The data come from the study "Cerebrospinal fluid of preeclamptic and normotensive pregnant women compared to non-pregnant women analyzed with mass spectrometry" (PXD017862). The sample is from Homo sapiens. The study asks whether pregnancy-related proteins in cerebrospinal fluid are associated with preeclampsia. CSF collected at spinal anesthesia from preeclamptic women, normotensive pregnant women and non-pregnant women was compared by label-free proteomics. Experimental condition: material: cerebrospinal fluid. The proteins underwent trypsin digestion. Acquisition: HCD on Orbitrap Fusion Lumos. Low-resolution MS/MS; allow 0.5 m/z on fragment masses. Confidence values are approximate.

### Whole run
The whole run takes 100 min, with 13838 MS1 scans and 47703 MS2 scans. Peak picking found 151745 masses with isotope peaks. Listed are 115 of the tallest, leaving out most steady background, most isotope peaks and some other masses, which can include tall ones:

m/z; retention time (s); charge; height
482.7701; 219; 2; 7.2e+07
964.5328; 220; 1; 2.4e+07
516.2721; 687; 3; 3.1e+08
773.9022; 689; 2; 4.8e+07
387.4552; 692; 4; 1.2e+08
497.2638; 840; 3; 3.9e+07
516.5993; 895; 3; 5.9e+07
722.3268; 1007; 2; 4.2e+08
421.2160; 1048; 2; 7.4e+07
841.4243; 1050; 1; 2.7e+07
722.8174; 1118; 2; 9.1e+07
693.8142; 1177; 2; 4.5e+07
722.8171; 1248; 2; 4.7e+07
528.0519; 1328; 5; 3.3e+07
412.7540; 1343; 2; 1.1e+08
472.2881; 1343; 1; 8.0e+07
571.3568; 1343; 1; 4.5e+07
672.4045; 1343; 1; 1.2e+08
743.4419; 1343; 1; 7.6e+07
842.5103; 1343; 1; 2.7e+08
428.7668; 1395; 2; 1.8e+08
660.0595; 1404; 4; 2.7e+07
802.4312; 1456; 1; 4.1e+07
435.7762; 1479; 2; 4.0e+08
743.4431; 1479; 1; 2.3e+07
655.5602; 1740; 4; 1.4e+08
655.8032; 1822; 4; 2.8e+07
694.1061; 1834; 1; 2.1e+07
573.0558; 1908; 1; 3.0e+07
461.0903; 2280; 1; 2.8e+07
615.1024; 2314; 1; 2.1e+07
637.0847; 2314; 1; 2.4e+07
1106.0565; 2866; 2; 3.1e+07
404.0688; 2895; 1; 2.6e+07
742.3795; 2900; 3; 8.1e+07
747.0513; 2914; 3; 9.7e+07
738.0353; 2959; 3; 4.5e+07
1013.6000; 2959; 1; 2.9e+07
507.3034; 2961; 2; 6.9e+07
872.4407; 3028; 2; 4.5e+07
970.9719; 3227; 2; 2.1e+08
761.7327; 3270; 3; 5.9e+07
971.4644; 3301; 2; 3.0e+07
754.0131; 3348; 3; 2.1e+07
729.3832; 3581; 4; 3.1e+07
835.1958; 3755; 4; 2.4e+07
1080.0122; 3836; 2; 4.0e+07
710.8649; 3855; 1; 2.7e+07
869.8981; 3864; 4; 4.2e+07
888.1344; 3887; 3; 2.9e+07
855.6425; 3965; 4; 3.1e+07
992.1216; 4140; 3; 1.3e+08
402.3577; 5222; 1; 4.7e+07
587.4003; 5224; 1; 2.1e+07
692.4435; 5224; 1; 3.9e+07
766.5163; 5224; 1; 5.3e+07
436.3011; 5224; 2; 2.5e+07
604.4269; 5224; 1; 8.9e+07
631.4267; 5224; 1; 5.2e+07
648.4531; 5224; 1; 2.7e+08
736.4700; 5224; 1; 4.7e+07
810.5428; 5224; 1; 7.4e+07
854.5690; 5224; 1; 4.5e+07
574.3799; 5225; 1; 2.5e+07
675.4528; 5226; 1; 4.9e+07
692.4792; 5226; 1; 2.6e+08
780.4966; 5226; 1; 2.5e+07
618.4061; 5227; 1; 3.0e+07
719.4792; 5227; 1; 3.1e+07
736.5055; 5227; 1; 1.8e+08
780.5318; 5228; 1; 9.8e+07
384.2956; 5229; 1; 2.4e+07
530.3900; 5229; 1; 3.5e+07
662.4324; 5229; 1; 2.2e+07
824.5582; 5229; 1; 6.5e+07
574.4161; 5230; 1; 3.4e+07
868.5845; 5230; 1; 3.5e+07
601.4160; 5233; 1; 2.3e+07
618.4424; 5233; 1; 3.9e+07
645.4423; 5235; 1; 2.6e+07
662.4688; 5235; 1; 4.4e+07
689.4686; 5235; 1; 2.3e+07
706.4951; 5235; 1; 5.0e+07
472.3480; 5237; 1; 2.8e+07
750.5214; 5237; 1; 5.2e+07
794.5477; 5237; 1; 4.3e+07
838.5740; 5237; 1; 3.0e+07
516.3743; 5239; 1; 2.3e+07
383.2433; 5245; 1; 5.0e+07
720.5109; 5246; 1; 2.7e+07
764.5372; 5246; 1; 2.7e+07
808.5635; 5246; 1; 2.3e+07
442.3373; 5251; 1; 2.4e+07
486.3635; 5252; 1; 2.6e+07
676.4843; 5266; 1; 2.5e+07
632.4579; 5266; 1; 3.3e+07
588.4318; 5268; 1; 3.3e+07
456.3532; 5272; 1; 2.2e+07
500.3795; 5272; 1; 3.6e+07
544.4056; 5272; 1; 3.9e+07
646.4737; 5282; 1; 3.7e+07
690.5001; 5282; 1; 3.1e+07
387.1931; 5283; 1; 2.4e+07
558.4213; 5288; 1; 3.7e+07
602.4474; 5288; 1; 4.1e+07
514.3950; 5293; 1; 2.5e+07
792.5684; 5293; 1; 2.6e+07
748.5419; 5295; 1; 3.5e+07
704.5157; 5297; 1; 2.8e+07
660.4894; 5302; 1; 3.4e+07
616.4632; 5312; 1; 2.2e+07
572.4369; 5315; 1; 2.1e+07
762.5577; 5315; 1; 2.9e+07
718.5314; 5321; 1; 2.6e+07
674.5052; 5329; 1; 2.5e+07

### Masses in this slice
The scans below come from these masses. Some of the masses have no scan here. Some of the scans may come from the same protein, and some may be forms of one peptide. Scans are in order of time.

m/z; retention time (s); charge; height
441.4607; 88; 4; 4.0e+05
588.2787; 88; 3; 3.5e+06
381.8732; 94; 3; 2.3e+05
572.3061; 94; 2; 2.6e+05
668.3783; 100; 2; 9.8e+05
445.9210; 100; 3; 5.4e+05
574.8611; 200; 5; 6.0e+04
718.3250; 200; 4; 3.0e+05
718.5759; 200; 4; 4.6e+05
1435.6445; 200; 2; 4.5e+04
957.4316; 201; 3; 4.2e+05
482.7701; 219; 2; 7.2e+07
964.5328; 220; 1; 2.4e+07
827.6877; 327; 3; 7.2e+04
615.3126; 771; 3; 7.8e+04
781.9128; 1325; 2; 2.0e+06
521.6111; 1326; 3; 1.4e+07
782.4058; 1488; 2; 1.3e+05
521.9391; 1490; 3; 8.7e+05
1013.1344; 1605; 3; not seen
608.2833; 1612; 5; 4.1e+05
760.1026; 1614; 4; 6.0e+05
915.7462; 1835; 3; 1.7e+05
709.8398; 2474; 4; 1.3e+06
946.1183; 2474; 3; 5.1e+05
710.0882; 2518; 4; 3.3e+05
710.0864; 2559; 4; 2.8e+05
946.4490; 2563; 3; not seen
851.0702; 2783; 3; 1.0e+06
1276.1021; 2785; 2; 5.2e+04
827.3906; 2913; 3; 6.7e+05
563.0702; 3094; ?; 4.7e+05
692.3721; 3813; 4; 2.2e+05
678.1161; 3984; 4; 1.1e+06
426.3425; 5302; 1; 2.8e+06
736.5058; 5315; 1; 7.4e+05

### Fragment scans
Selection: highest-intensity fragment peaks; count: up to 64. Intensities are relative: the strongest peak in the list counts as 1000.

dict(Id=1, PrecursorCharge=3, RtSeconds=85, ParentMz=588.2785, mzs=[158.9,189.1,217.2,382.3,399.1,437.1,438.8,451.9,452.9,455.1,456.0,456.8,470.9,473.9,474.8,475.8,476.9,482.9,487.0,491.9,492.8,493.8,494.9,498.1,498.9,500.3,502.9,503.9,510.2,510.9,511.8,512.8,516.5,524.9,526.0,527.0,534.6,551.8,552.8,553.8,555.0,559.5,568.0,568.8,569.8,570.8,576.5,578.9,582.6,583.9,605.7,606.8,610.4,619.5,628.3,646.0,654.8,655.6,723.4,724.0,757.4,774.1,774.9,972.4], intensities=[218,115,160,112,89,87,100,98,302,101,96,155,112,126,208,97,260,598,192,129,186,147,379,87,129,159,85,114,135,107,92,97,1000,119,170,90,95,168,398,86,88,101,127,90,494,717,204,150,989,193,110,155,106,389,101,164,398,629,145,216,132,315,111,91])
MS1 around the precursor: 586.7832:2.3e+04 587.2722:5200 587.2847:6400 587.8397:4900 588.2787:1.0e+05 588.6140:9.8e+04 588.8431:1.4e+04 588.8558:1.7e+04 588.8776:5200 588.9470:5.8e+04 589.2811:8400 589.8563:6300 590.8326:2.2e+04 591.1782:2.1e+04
Best hit: SETHAAGHSQEKTHSR, very high
Peak labels:
* 399.1 = y3
* 500.3 = y4
* 628.3 = y5
* 757.4 = y6
* 972.4 = y8
* 487.0 = y8++
* 583.9 = y10++
* 619.5 = y11++
* 654.8 = y12++
* 723.4 = y13++
* 482.9 = y13+++
* 774.1 = y14++
* 516.5 = y14+++
* 217.2 = b2
* 455.1 = b4
* 503.9 = b10++
* 494.9 = b10-H2O++
* 189.1 = a2
* 437.1 = y12+++ or b4-H2O
* 559.5 = b11-H2O++ or y15+++
* 610.4 = y5-H2O or y11-H2O++
* 582.6 = p-H2O+++

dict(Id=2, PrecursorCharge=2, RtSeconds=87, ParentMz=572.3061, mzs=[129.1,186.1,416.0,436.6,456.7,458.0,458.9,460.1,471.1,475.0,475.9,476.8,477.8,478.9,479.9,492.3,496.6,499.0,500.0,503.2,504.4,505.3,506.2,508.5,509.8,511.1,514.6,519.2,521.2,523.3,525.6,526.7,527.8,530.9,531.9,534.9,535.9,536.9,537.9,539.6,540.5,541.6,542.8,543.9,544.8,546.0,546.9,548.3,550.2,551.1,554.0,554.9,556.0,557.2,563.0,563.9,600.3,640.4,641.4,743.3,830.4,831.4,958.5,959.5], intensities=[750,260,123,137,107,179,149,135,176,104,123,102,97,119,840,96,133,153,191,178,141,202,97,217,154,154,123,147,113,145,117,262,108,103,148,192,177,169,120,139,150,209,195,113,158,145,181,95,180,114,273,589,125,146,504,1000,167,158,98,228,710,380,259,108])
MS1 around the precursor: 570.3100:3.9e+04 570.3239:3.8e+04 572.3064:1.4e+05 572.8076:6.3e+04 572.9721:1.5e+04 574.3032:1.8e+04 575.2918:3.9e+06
Best hit: GKKSCHTAVGR, very high
Peak labels:
* 503.2 = y5
* 640.4 = y6
* 743.3 = y7
* 830.4 = y8
* 958.5 = y9
* 479.9 = y9++
* 186.1 = b2
* 563.0 = p-H2O++
* 831.4 = y8 13C
* 959.5 = y9 13C

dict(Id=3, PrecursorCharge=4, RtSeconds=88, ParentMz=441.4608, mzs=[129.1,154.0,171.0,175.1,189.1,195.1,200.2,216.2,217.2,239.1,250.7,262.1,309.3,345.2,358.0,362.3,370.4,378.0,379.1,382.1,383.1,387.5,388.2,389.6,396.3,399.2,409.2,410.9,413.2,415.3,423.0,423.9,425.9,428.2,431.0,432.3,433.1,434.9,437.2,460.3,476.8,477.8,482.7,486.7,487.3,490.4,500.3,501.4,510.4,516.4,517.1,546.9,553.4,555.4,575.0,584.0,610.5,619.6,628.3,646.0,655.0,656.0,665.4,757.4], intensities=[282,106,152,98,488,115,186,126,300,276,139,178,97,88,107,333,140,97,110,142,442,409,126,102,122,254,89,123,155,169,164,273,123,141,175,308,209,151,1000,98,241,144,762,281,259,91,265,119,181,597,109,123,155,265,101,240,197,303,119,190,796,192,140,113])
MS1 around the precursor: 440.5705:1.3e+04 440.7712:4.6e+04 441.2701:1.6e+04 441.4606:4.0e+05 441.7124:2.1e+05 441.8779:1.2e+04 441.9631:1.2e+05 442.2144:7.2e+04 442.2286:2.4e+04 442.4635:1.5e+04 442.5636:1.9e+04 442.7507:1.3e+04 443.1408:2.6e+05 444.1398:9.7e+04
The same neutral mass as scan 1, at another charge and at about the same time. Shared peaks include that scan's y5, y6, y8++, y10++, y11++, y12++, y13+++ and y14+++.
Best hit: SETHAAGHSQEKTHSR, very high
Peak labels:
* 175.1 = y1
* 262.1 = y2
* 399.2 = y3
* 500.3 = y4
* 628.3 = y5
* 757.4 = y6
* 486.7 = y8++
* 555.4 = y9++
* 584.0 = y10++
* 619.6 = y11++
* 655.0 = y12++
* 482.7 = y13+++
* 516.4 = y14+++
* 217.2 = b2
* 396.3 = b8++
* 189.1 = a2
* 501.4 = y4 13C

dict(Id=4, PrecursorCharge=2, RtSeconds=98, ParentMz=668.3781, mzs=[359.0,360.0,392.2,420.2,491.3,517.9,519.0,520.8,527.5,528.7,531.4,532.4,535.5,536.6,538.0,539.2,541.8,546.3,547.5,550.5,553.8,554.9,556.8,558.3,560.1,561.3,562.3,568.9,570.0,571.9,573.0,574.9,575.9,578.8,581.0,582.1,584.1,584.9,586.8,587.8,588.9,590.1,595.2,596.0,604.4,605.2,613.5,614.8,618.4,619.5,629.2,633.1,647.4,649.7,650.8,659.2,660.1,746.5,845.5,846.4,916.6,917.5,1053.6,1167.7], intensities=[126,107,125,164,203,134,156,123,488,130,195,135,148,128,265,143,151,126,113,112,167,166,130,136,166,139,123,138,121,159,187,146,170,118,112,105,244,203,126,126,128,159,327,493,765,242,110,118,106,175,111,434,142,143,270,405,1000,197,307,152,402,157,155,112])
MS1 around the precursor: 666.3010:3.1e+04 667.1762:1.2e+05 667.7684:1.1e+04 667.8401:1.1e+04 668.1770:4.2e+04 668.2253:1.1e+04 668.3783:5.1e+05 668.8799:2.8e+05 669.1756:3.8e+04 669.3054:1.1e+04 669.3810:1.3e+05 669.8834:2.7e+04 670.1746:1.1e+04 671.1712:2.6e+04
Best hit: APNHAVVTRKDK, very high
Peak labels:
* 546.3 = y4
* 647.4 = y5
* 746.5 = y6
* 845.5 = y7
* 916.6 = y8
* 1053.6 = y9
* 527.5 = y9++
* 1167.7 = y10
* 633.1 = y11++
* 420.2 = b4
* 491.3 = b5
* 392.2 = a4
* 659.2 = p-H2O++
* 846.4 = y7 13C
* 917.5 = y8 13C

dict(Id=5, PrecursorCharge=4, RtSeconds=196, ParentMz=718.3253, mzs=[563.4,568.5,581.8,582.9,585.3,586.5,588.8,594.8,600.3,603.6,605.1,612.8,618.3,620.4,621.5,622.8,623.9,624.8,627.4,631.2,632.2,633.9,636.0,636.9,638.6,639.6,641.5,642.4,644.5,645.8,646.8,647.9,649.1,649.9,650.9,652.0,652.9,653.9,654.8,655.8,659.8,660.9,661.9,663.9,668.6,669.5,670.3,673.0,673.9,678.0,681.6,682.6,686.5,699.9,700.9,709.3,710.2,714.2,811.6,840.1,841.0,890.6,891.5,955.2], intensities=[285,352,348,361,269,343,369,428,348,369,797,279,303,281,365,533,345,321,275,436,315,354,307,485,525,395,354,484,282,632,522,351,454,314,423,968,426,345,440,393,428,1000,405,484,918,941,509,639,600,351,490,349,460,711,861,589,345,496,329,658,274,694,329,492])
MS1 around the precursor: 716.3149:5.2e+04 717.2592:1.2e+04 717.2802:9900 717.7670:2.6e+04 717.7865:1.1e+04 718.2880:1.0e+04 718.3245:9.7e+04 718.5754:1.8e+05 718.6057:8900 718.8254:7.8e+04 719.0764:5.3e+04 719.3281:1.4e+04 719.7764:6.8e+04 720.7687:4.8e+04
Best hit: EKSSQESGEETGSQENHPQESKGQPR, high
Peak labels:
* 585.3 = y5
* 811.6 = y14++
* 840.1 = y15++
* 890.6 = y16++
* 955.2 = y17++

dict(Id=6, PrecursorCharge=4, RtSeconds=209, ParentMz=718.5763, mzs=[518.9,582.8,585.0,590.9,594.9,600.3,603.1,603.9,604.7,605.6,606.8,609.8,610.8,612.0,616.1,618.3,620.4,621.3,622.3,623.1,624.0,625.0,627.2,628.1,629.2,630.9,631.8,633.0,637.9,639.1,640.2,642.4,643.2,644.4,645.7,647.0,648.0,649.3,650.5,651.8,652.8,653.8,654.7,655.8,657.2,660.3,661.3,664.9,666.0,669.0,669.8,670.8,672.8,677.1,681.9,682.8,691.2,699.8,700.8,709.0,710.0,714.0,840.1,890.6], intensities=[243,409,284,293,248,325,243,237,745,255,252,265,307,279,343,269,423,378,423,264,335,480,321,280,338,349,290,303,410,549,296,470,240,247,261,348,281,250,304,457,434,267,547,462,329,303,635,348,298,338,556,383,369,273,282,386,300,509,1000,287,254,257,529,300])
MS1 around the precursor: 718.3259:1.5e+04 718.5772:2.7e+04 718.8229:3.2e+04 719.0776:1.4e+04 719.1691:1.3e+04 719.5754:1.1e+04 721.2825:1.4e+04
Best hit: EKSSQESGEETGSQENHPQESKGQPR picked at isotope +1, low
Peak labels:
* 840.1 = y15++
* 890.6 = y16++
* 669.0 = b13++
* 714.0 = p-H2O++++

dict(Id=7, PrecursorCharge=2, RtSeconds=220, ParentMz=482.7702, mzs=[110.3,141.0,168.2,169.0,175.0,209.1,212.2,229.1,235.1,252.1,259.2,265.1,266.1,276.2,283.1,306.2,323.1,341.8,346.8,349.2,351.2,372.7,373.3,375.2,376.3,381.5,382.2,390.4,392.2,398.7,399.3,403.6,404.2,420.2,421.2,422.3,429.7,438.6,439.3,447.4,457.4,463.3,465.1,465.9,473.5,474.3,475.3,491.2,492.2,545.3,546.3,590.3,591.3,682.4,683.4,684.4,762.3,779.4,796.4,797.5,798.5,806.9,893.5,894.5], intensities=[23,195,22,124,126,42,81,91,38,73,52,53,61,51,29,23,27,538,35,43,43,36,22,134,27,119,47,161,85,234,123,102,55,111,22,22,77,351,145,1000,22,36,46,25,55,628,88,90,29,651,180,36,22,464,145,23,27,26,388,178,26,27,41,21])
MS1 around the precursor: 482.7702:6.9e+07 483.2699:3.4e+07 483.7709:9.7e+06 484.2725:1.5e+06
Against scan 4, this peptide measures about 371.22 Da lighter. Shared peaks include that scan's b4 and b5. Moved by the same mass: scan 4's y4 to 175.0 (y1 here), y5 to 276.2 (y2 here), y6 to 375.2 (y3 here), y7 to 474.3 (y4 here), y8 to 545.3 (y5 here).
Best hit: APNHAVVTR, very high
Peak labels:
* 175.0 = y1
* 276.2 = y2
* 375.2 = y3
* 474.3 = y4
* 545.3 = y5
* 682.4 = y6
* 341.8 = y6++
* 796.4 = y7
* 398.7 = y7++
* 893.5 = y8
* 447.4 = y8++
* 169.0 = b2
* 283.1 = b3
* 420.2 = b4
* 491.2 = b5
* 590.3 = b6
* 259.2 = y2-NH3
* 779.4 = y7-NH3
* 265.1 = b3-H2O
* 266.1 = b3-NH3
* 141.0 = a2
* 392.2 = a4
* 376.3 = y3 13C
* 421.2 = b4 13C
* 475.3 = y4 13C
* 492.2 = b5 13C
* 546.3 = y5 13C
* 683.4 = y6 13C
* 797.5 = y7 13C
* 894.5 = y8 13C

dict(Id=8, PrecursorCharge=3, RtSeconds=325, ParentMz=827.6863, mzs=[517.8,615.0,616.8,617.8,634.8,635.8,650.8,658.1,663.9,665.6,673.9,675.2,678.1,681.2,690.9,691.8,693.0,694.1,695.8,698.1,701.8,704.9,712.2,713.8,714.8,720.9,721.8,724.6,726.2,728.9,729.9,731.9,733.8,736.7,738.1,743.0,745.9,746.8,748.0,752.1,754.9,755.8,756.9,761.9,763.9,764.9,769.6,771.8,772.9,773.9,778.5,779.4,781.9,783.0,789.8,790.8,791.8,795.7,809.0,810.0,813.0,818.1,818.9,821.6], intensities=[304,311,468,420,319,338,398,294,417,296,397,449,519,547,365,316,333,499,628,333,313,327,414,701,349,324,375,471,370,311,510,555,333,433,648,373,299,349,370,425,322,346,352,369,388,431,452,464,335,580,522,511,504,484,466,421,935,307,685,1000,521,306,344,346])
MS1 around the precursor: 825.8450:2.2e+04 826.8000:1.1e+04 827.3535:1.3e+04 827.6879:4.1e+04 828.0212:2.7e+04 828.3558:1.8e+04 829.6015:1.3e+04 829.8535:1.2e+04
Best hit: HSEKSQREDEEEEEGENYQK picked at isotope +1, very low
Peak labels:
* 681.2 = y5
* 743.0 = b12++

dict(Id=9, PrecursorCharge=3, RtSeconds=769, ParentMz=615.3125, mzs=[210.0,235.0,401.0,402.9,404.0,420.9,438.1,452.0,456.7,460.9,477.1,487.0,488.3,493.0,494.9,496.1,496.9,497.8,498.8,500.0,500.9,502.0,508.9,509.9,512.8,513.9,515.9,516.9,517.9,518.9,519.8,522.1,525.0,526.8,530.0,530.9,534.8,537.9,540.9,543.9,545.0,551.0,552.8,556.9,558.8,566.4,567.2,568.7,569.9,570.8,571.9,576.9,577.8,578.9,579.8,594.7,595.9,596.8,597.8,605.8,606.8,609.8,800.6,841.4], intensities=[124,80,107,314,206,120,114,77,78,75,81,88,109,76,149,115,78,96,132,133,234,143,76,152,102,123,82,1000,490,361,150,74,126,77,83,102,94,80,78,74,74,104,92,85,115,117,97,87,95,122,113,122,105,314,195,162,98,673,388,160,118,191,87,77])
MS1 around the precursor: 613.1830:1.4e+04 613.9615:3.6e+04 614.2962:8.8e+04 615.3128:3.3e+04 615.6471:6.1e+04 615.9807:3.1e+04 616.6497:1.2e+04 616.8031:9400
Best hit: TRKPVEEYANC(cam)HLAR, very low
Peak labels:
* 841.4 = y7
* 420.9 = b7++
* 537.9 = b9++
* 594.7 = b10++

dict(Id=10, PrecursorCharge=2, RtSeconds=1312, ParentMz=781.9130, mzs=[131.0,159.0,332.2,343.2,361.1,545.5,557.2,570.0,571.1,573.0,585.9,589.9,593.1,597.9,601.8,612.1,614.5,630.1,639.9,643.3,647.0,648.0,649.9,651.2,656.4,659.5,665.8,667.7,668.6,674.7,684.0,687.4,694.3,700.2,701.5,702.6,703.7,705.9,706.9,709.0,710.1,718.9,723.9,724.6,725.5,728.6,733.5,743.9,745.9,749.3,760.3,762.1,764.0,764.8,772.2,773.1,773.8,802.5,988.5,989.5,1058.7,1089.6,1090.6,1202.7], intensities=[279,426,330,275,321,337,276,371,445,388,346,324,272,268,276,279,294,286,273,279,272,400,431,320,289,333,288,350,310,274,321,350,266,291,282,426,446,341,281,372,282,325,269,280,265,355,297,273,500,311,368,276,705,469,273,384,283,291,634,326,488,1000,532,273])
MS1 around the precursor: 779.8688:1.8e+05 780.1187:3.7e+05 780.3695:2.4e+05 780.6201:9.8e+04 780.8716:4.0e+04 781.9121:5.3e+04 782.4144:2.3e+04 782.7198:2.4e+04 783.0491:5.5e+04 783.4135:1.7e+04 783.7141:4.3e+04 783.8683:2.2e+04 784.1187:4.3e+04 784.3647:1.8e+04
Best hit: SASDLTWDNLKGKK, very high
Peak labels:
* 332.2 = y3
* 687.4 = y6
* 802.5 = y7
* 988.5 = y8
* 1089.6 = y9
* 545.5 = y9++
* 1202.7 = y10
* 601.8 = y10++
* 659.5 = y11++
* 361.1 = b4
* 709.0 = b13++
* 343.2 = b4-H2O
* 557.2 = b6-H2O
* 131.0 = a2
* 773.1 = p-H2O++
* 773.8 = p-NH3++
* 989.5 = y8 13C
* 1090.6 = y9 13C

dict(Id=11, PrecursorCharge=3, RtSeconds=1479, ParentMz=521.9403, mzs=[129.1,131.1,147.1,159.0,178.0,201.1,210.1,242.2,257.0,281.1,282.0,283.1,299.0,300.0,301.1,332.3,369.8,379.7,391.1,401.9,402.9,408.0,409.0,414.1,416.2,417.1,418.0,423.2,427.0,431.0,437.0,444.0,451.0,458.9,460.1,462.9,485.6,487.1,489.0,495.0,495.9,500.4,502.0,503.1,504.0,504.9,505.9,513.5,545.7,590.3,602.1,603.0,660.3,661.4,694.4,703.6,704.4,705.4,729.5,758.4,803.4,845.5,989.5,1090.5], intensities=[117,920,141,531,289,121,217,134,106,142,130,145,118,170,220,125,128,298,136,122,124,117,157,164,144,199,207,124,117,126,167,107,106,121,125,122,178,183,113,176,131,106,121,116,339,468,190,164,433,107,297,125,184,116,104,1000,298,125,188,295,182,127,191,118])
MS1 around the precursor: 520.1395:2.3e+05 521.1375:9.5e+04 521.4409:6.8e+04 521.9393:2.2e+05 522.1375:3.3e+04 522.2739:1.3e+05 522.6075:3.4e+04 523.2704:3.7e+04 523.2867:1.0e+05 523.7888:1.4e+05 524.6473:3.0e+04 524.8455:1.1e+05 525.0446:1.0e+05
Compared with scan 10, the neutral mass is about 0.99 Da heavier. The peaks in common include scan 10's y3, y9++ and y10++.
Best hit: SASDLTWDN(deam)LKGKK, high
Peak labels:
* 147.1 = y1
* 332.3 = y3
* 803.4 = y7
* 989.5 = y8
* 1090.5 = y9
* 545.7 = y9++
* 602.1 = y10++
* 703.6 = y12++
* 131.1 = a2

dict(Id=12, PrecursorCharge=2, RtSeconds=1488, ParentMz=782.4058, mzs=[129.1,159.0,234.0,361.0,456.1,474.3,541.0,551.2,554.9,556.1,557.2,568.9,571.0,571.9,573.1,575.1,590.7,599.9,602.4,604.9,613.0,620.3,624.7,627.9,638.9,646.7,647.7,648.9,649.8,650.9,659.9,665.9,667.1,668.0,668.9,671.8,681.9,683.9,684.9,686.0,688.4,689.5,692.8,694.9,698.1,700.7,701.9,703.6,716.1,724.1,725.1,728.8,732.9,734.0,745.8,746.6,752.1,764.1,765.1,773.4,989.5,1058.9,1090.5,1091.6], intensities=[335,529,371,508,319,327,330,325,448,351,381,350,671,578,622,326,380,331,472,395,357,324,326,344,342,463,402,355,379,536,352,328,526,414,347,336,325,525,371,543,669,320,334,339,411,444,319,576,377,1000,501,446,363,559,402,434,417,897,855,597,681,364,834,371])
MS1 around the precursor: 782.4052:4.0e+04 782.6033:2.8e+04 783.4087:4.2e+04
Same neutral mass as scan 11, at another charge and at about the same time. The peaks in common include scan 11's y8, y9 and y10++.
Best hit: SASDLTWDN(deam)LKGKK, high
Peak labels:
* 688.4 = y6
* 989.5 = y8
* 1090.5 = y9
* 602.4 = y10++
* 659.9 = y11++
* 361.0 = b4
* 474.3 = b5
* 456.1 = b5-H2O
* 557.2 = b6-H2O
* 773.4 = p-H2O++
* 689.5 = y6 13C
* 1091.6 = y9 13C

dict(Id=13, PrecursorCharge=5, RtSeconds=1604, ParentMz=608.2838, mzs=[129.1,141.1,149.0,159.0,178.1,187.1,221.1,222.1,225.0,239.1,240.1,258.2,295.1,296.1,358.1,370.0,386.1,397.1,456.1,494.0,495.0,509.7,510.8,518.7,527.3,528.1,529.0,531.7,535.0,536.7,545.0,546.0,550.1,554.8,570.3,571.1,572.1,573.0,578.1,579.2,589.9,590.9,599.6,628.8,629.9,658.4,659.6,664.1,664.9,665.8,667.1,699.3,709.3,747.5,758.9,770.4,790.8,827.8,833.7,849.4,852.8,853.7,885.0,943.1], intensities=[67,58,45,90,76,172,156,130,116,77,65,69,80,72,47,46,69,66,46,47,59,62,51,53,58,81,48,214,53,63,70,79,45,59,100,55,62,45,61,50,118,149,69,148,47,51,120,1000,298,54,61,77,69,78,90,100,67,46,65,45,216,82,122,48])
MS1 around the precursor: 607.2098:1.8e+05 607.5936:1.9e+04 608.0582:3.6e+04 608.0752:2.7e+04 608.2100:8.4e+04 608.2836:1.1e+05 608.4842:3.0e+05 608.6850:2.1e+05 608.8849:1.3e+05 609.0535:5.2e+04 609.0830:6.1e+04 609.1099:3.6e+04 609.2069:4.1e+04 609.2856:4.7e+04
Best hit: GEAGAPGEEDIQGPTKADTEKWAEGGGHSR, high
Peak labels:
* 570.3 = y6
* 699.3 = y7
* 770.4 = y8
* 628.8 = y18+++
* 852.8 = y24+++
* 885.0 = y25+++
* 187.1 = b2
* 258.2 = b3
* 386.1 = b5

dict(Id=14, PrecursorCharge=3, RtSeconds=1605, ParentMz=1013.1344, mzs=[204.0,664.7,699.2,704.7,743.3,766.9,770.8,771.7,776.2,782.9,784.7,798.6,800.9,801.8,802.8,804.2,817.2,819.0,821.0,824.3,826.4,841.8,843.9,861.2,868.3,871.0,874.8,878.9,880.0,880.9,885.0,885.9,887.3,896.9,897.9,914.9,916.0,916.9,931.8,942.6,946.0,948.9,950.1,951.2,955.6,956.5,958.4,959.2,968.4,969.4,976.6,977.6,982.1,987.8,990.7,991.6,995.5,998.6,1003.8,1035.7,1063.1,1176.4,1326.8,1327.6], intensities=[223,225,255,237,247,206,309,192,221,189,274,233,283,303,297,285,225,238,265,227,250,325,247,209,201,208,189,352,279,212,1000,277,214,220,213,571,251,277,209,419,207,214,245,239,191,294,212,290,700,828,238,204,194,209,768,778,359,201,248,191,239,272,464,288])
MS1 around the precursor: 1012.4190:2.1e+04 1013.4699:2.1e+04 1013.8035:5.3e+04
Best hit: GEAGAPGEEDIQGPTKADTEKWAEGGGHSR, high
Peak labels:
* 699.2 = y7
* 956.5 = y9
* 942.6 = y18++
* 1063.1 = y20++
* 1326.8 = y25++
* 885.0 = y25+++
* 968.4 = b20-H2O++

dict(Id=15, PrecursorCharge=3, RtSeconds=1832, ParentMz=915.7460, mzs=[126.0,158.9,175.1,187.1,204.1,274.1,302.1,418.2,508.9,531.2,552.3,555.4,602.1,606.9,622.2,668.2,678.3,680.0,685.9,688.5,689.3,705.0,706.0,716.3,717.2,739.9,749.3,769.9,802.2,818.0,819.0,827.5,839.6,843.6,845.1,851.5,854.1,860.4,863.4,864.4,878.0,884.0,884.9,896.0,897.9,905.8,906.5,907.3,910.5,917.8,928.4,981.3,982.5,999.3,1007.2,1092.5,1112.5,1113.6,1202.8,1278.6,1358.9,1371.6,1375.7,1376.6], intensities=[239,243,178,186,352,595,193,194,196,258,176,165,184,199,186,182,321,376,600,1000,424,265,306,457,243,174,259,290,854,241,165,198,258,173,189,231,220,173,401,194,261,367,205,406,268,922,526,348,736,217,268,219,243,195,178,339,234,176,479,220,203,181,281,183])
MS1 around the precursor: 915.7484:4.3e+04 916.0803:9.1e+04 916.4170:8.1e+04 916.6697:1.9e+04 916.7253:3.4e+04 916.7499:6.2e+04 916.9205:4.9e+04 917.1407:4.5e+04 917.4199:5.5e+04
Best hit: GEDSSEEKHLEEPGETQNAFLNER, very high
Peak labels:
* 175.1 = y1
* 418.2 = y3
* 531.2 = y4
* 678.3 = y5
* 749.3 = y6
* 863.4 = y7
* 1092.5 = y9
* 1278.6 = y11
* 1375.7 = y12
* 688.5 = y12++
* 854.1 = y22+++
* 187.1 = b2
* 302.1 = b3
* 1112.5 = b10
* 685.9 = b12++
* 827.5 = b15++
* 878.0 = b16++
* 716.3 = b7-H2O
* 981.3 = b9-H2O
* 158.9 = a2
* 274.1 = a3
* 999.3 = b9 or b18++
* 717.2 = b7-H2O 13C
* 864.4 = y7 13C
* 1113.6 = b10 13C
* 1376.6 = y12 13C

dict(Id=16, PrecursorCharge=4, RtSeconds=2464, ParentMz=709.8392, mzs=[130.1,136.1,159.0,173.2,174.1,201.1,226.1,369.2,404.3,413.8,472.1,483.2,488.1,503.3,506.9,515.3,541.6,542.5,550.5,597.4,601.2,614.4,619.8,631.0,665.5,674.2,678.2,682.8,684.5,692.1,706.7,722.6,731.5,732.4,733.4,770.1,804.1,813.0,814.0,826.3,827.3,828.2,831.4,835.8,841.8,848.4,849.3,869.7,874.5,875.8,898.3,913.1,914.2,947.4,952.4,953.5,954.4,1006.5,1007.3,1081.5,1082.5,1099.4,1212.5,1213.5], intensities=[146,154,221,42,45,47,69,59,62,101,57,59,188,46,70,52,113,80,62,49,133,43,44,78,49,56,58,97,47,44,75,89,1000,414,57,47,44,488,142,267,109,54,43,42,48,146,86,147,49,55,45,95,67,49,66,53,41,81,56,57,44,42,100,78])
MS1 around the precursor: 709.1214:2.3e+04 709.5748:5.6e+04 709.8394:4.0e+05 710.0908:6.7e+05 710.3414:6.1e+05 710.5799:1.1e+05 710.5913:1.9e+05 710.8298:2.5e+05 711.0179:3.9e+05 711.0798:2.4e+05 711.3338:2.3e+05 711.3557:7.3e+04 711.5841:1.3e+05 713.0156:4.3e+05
Best hit: ERADEPQWSLYPSDSQVSEEVKTR, very high
Peak labels:
* 404.3 = y3
* 503.3 = y4
* 848.4 = y7
* 947.4 = y8
* 682.8 = y12++
* 731.5 = y13++
* 488.1 = y13+++
* 813.0 = y14++
* 869.7 = y15++
* 913.1 = y16++
* 1006.5 = y17++
* 472.1 = b4
* 601.2 = b5
* 826.3 = b7
* 413.8 = b7++
* 506.9 = b8++
* 1099.4 = b9
* 1212.5 = b10
* 614.4 = y5-H2O
* 831.4 = y7-NH3
* 722.6 = y13-H2O++
* 1081.5 = b9-H2O
* 136.1 = immonium Y
* 159.0 = immonium W
* 827.3 = b7 13C
* 849.3 = y7 13C
* 1213.5 = b10 13C

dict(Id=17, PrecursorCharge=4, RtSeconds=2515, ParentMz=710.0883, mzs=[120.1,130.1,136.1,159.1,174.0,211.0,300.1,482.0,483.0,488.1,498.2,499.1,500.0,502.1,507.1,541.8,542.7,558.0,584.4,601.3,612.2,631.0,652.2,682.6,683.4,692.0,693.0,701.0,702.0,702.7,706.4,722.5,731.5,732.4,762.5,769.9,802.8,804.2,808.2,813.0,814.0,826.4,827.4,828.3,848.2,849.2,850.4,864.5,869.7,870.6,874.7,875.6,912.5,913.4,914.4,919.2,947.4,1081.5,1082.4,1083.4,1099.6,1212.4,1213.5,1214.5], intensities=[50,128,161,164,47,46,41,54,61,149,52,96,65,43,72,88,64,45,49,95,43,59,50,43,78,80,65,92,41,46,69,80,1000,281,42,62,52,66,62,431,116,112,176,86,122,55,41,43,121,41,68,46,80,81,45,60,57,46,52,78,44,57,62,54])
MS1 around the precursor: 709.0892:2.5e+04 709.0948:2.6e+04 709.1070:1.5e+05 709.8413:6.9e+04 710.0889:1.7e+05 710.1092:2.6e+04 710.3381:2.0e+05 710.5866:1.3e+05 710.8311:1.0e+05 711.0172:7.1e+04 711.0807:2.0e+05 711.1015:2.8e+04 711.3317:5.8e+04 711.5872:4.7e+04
Best hit: ERADEPQWSLYPSDSQVSEEVKTR picked at isotope +1, moderate; ERADEPQWSLYPSDSQ(deam)VSEEVKTR, very low; ERADEPQ(deam)WSLYPSDSQVSEEVKTR, very low
Peak labels for the leading candidate:
* 848.2 = y7
* 731.5 = y13++
* 488.1 = y13+++
* 813.0 = y14++
* 869.7 = y15++
* 913.4 = y16++
* 827.4 = y21+++
* 601.3 = b5
* 826.4 = b7
* 1099.6 = b9
* 722.5 = y13-H2O++
* 1081.5 = b9-H2O
* 1082.4 = b9-NH3
* 136.1 = immonium Y
* 159.1 = immonium W
* 849.2 = y7 13C

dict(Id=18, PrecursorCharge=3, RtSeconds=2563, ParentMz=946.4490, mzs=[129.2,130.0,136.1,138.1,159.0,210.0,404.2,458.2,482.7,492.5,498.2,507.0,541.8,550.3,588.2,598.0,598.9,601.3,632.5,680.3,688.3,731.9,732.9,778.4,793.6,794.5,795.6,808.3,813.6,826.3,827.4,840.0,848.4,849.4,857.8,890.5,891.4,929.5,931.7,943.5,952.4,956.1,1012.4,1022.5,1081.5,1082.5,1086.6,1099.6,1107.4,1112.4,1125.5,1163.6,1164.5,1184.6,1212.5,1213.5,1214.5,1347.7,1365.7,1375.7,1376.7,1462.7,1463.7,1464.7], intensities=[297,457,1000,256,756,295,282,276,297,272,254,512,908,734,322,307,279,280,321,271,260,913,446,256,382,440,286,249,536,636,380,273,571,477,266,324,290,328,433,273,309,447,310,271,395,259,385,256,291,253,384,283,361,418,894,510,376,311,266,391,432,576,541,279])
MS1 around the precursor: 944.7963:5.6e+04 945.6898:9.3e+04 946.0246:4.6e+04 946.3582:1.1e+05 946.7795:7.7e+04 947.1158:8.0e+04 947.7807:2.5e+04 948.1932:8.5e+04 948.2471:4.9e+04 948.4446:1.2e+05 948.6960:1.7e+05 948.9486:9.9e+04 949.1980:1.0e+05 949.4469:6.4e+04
Compared with scan 16, this peptide measures about 1.00 Da heavier. The peaks in common include scan 16's b5, b7, b9, b10, y3, y7 and y13++.
Best hit: ERADEPQWSLYPSDSQ(deam)VSEEVKTR, high
Peak labels:
* 404.2 = y3
* 632.5 = y5
* 848.4 = y7
* 1163.6 = y10
* 1365.7 = y12
* 1462.7 = y13
* 731.9 = y13++
* 813.6 = y14++
* 601.3 = b5
* 826.3 = b7
* 1012.4 = b8
* 1099.6 = b9
* 550.3 = b9++
* 1212.5 = b10
* 1375.7 = b11
* 688.3 = b11++
* 680.3 = b6-H2O
* 808.3 = b7-H2O
* 1081.5 = b9-H2O
* 136.1 = immonium Y
* 159.0 = immonium W
* 827.4 = b7 13C
* 1082.5 = b9-H2O 13C
* 1213.5 = b10 13C
* 1463.7 = y13 13C

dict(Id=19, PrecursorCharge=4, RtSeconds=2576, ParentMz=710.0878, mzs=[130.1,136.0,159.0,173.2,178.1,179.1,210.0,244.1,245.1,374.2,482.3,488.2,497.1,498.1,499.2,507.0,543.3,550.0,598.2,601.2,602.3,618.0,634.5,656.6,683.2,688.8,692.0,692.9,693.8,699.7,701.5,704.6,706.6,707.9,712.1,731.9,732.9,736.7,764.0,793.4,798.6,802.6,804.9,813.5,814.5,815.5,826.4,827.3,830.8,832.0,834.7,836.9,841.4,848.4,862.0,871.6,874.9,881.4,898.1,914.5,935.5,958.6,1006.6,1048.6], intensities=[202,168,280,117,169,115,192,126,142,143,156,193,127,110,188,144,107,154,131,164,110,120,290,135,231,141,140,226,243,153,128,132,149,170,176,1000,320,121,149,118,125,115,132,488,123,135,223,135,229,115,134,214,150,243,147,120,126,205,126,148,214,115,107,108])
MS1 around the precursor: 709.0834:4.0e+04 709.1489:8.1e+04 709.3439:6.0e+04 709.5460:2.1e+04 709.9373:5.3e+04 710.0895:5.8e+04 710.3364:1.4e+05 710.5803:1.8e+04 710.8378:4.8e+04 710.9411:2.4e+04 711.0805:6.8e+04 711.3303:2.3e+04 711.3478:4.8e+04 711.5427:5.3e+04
The same neutral mass as scan 18, at another charge and at about the same time. Recurring here: scan 18's b5, b7, y7, y13++ and y14++.
Best hit: ERADEPQWSLYPSDSQ(deam)VSEEVKTR, low
Peak labels:
* 848.4 = y7
* 683.2 = y12++
* 731.9 = y13++
* 813.5 = y14++
* 1006.6 = y17++
* 601.2 = b5
* 826.4 = b7
* 736.7 = b12++
* 881.4 = b15++
* 136.0 = immonium Y
* 159.0 = immonium W
* 827.3 = b7 13C

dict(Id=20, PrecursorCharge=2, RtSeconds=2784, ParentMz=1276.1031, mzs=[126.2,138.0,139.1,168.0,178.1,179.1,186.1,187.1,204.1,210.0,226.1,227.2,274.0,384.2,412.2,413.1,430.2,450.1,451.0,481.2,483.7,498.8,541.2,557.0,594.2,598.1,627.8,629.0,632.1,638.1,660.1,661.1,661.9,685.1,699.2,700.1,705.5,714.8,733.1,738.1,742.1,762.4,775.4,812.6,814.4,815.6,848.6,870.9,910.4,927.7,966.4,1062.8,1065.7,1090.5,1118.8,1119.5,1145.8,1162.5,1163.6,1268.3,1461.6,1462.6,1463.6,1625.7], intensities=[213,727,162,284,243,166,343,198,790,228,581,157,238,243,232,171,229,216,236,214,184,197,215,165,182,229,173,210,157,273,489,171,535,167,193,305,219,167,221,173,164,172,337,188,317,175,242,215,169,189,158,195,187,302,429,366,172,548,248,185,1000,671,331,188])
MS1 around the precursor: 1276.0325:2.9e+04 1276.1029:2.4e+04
Relative to scan 16, this peptide measures about 285.14 Da lighter. Recurring here: that scan's y7. Shifted by that mass: scan 16's b4 to 187.1 (b2 here), b7 to 541.2 (b5 here), b9 to 814.4 (b7 here).
Best hit: ADEPQWSLYPSDSQVSEEVKTR, high
Peak labels:
* 848.6 = y7
* 1162.5 = y10
* 1461.6 = y13
* 1118.8 = y19++
* 187.1 = b2
* 413.1 = b4
* 541.2 = b5
* 814.4 = b7
* 1090.5 = b9
* 910.4 = b8-NH3
* 1163.6 = y10 13C
* 1462.6 = y13 13C

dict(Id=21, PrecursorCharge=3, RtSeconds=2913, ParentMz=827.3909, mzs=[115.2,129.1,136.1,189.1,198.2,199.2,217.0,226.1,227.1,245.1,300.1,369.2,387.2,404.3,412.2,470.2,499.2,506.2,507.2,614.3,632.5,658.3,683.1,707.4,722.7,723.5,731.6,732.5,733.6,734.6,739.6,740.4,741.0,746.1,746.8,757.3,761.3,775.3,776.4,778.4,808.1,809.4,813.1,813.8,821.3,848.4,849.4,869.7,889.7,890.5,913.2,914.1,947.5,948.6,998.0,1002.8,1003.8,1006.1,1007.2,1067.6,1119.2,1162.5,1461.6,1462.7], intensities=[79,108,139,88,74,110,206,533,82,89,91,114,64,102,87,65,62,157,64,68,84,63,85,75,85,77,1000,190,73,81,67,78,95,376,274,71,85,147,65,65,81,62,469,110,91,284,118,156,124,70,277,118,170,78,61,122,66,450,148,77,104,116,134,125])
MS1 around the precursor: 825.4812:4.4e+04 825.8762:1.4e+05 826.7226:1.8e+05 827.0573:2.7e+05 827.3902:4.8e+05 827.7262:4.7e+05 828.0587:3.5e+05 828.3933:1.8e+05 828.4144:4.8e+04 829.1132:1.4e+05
Relative to scan 20, this peptide measures about 71.04 Da lighter. Shared peaks include scan 20's y7, y10 and y13. Shifted by that mass: scan 20's b5 to 470.2 (b4 here).
Best hit: DEPQWSLYPSDSQVSEEVKTR, very high
Peak labels:
* 404.3 = y3
* 632.5 = y5
* 761.3 = y6
* 848.4 = y7
* 947.5 = y8
* 1162.5 = y10
* 683.1 = y12++
* 1461.6 = y13
* 731.6 = y13++
* 813.1 = y14++
* 869.7 = y15++
* 913.2 = y16++
* 1006.1 = y17++
* 746.1 = y19+++
* 245.1 = b2
* 470.2 = b4
* 387.2 = y3-NH3
* 614.3 = y5-H2O
* 217.0 = a2
* 821.3 = p-H2O+++
* 136.1 = immonium Y
* 849.4 = y7 13C
* 948.6 = y8 13C
* 1462.7 = y13 13C

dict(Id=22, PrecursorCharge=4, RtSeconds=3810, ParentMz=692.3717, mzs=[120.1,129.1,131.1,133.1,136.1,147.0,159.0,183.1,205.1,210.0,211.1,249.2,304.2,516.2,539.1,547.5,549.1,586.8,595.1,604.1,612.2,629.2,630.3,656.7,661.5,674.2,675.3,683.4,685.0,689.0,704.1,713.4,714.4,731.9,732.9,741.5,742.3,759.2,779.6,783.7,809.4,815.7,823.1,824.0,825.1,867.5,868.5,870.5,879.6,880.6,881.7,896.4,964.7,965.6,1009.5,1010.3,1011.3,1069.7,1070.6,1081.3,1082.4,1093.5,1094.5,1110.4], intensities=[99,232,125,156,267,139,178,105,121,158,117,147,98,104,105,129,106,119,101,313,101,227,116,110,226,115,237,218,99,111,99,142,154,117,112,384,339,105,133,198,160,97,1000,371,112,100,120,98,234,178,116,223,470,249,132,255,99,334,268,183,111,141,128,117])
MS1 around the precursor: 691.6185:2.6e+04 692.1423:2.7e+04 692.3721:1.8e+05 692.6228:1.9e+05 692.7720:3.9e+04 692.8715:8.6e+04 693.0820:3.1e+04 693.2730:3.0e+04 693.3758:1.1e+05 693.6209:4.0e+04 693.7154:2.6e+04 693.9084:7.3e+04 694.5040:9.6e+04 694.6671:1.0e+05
Best hit: SAGWNIPIGLLYC(cam)DLPEPRKPLEK, very high
Peak labels:
* 147.0 = y1
* 867.5 = y7
* 1093.5 = y9
* 604.1 = y10++
* 661.5 = y11++
* 741.5 = y12++
* 823.1 = y13++
* 549.1 = y13+++
* 879.6 = y14++
* 586.8 = y14+++
* 964.7 = y16++
* 1069.7 = y18++
* 516.2 = b5
* 629.2 = b6
* 896.4 = b9
* 1009.5 = b10
* 129.1 = y1-H2O
* 612.2 = b6-NH3
* 714.4 = b13-H2O++
* 131.1 = a2
* 136.1 = immonium Y
* 630.3 = b6 13C

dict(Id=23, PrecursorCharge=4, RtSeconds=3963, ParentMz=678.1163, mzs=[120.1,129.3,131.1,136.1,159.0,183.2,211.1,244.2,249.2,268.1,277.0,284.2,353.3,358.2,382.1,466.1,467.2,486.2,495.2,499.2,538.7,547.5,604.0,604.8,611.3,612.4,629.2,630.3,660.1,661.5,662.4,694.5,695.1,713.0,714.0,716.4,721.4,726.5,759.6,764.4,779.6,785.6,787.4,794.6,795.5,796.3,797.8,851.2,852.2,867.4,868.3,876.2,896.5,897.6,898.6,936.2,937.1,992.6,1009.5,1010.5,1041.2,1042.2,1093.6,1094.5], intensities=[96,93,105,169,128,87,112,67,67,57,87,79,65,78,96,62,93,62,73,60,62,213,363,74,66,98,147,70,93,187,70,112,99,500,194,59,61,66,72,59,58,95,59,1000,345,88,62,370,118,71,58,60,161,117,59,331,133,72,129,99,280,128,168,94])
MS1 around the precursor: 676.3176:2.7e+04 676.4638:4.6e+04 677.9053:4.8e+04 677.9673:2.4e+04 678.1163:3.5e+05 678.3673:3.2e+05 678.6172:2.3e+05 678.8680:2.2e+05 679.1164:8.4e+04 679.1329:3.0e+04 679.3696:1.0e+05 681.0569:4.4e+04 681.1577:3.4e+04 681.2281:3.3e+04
Relative to scan 22, this peptide measures about 57.02 Da lighter. The peaks in common include scan 22's b6, b9, b10, y7, y9, y10++ and y11++. Shifted by that mass, divided by the ion's charge: scan 22's y12++ to 713.0, y13++ to 794.6, y16++ to 936.2, y18++ to 1041.2.
Best hit: SAGWNIPIGLLYCDLPEPRKPLEK, very high
Peak labels:
* 486.2 = y4
* 867.4 = y7
* 1093.6 = y9
* 547.5 = y9++
* 604.0 = y10++
* 661.5 = y11++
* 713.0 = y12++
* 794.6 = y13++
* 936.2 = y16++
* 1041.2 = y18++
* 629.2 = b6
* 726.5 = b7
* 896.5 = b9
* 1009.5 = b10
* 695.1 = b13++
* 785.6 = y13-H2O++
* 611.3 = b6-H2O
* 131.1 = a2
* 851.2 = y14++ or y22+++
* 136.1 = immonium Y
* 630.3 = b6 13C
* 897.6 = b9 13C
* 1010.5 = b10 13C
* 1094.5 = y9 13C

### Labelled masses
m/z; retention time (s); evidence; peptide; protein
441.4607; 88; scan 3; SETHAAGHSQEKTHSR; CHGB
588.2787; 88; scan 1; SETHAAGHSQEKTHSR; CHGB
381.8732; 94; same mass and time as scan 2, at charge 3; GKKSCHTAVGR; TF
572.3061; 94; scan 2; GKKSCHTAVGR; TF
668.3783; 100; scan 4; APNHAVVTRKDK; TF
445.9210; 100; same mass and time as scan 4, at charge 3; APNHAVVTRKDK; TF
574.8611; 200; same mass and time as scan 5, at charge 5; EKSSQESGEETGSQENHPQESKGQPR; CHGB
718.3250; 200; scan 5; EKSSQESGEETGSQENHPQESKGQPR; CHGB
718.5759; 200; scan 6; EKSSQESGEETGSQENHPQESKGQPR picked at isotope +1 (only a guess); CHGB, if the peptide is right
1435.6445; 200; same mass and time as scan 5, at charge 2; EKSSQESGEETGSQENHPQESKGQPR; CHGB
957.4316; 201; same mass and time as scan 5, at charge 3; EKSSQESGEETGSQENHPQESKGQPR; CHGB
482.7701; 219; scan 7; APNHAVVTR; TF
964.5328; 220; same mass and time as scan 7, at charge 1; APNHAVVTR; TF
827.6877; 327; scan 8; HSEKSQREDEEEEEGENYQK picked at isotope +1 (only a guess); CHGB, if the peptide is right
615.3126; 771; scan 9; TRKPVEEYANC(cam)HLAR (only a guess); TF, if the peptide is right
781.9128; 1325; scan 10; SASDLTWDNLKGKK; TF
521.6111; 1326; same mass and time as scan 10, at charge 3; SASDLTWDNLKGKK; TF
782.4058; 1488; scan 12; SASDLTWDN(deam)LKGKK; TF
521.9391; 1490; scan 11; SASDLTWDN(deam)LKGKK; TF
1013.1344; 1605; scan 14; GEAGAPGEEDIQGPTKADTEKWAEGGGHSR; CHGB
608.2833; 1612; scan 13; GEAGAPGEEDIQGPTKADTEKWAEGGGHSR; CHGB
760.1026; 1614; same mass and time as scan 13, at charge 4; GEAGAPGEEDIQGPTKADTEKWAEGGGHSR; CHGB
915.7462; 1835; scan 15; GEDSSEEKHLEEPGETQNAFLNER; CHGB
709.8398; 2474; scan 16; ERADEPQWSLYPSDSQVSEEVKTR; CHGB
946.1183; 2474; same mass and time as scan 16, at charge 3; ERADEPQWSLYPSDSQVSEEVKTR; CHGB
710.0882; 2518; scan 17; ERADEPQWSLYPSDSQVSEEVKTR picked at isotope +1 (modification uncertain); CHGB
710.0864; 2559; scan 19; ERADEPQWSLYPSDSQ(deam)VSEEVKTR (uncertain); CHGB, if the peptide is right
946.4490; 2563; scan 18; ERADEPQWSLYPSDSQ(deam)VSEEVKTR; CHGB
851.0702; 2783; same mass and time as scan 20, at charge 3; ADEPQWSLYPSDSQVSEEVKTR; CHGB
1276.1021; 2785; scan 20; ADEPQWSLYPSDSQVSEEVKTR; CHGB
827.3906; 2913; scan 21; DEPQWSLYPSDSQVSEEVKTR; CHGB
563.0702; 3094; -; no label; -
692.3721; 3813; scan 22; SAGWNIPIGLLYC(cam)DLPEPRKPLEK; TF
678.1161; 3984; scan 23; SAGWNIPIGLLYCDLPEPRKPLEK; TF
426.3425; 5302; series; probably a PEG-type polymer or detergent, in a series with steps of C2H4O; -
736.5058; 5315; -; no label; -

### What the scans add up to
- Scans 1, 3, 5, 13, 14, 15, 16, 17, 18, 20 and 21: 7 peptides of Secretogranin-1 (CHGB, P05060). These scans cover residues 102-155, 179-202 and 217-258 of its 677 residues. Scans 6, 8 and 19 may belong here too.
- Scans 2, 4, 7, 10, 11, 12, 22 and 23: 5 peptides of Serotransferrin (TF, P02787). These scans cover residues 144-167, 454-475 and 601-612 of its 698 residues. Scan 9 may belong here too.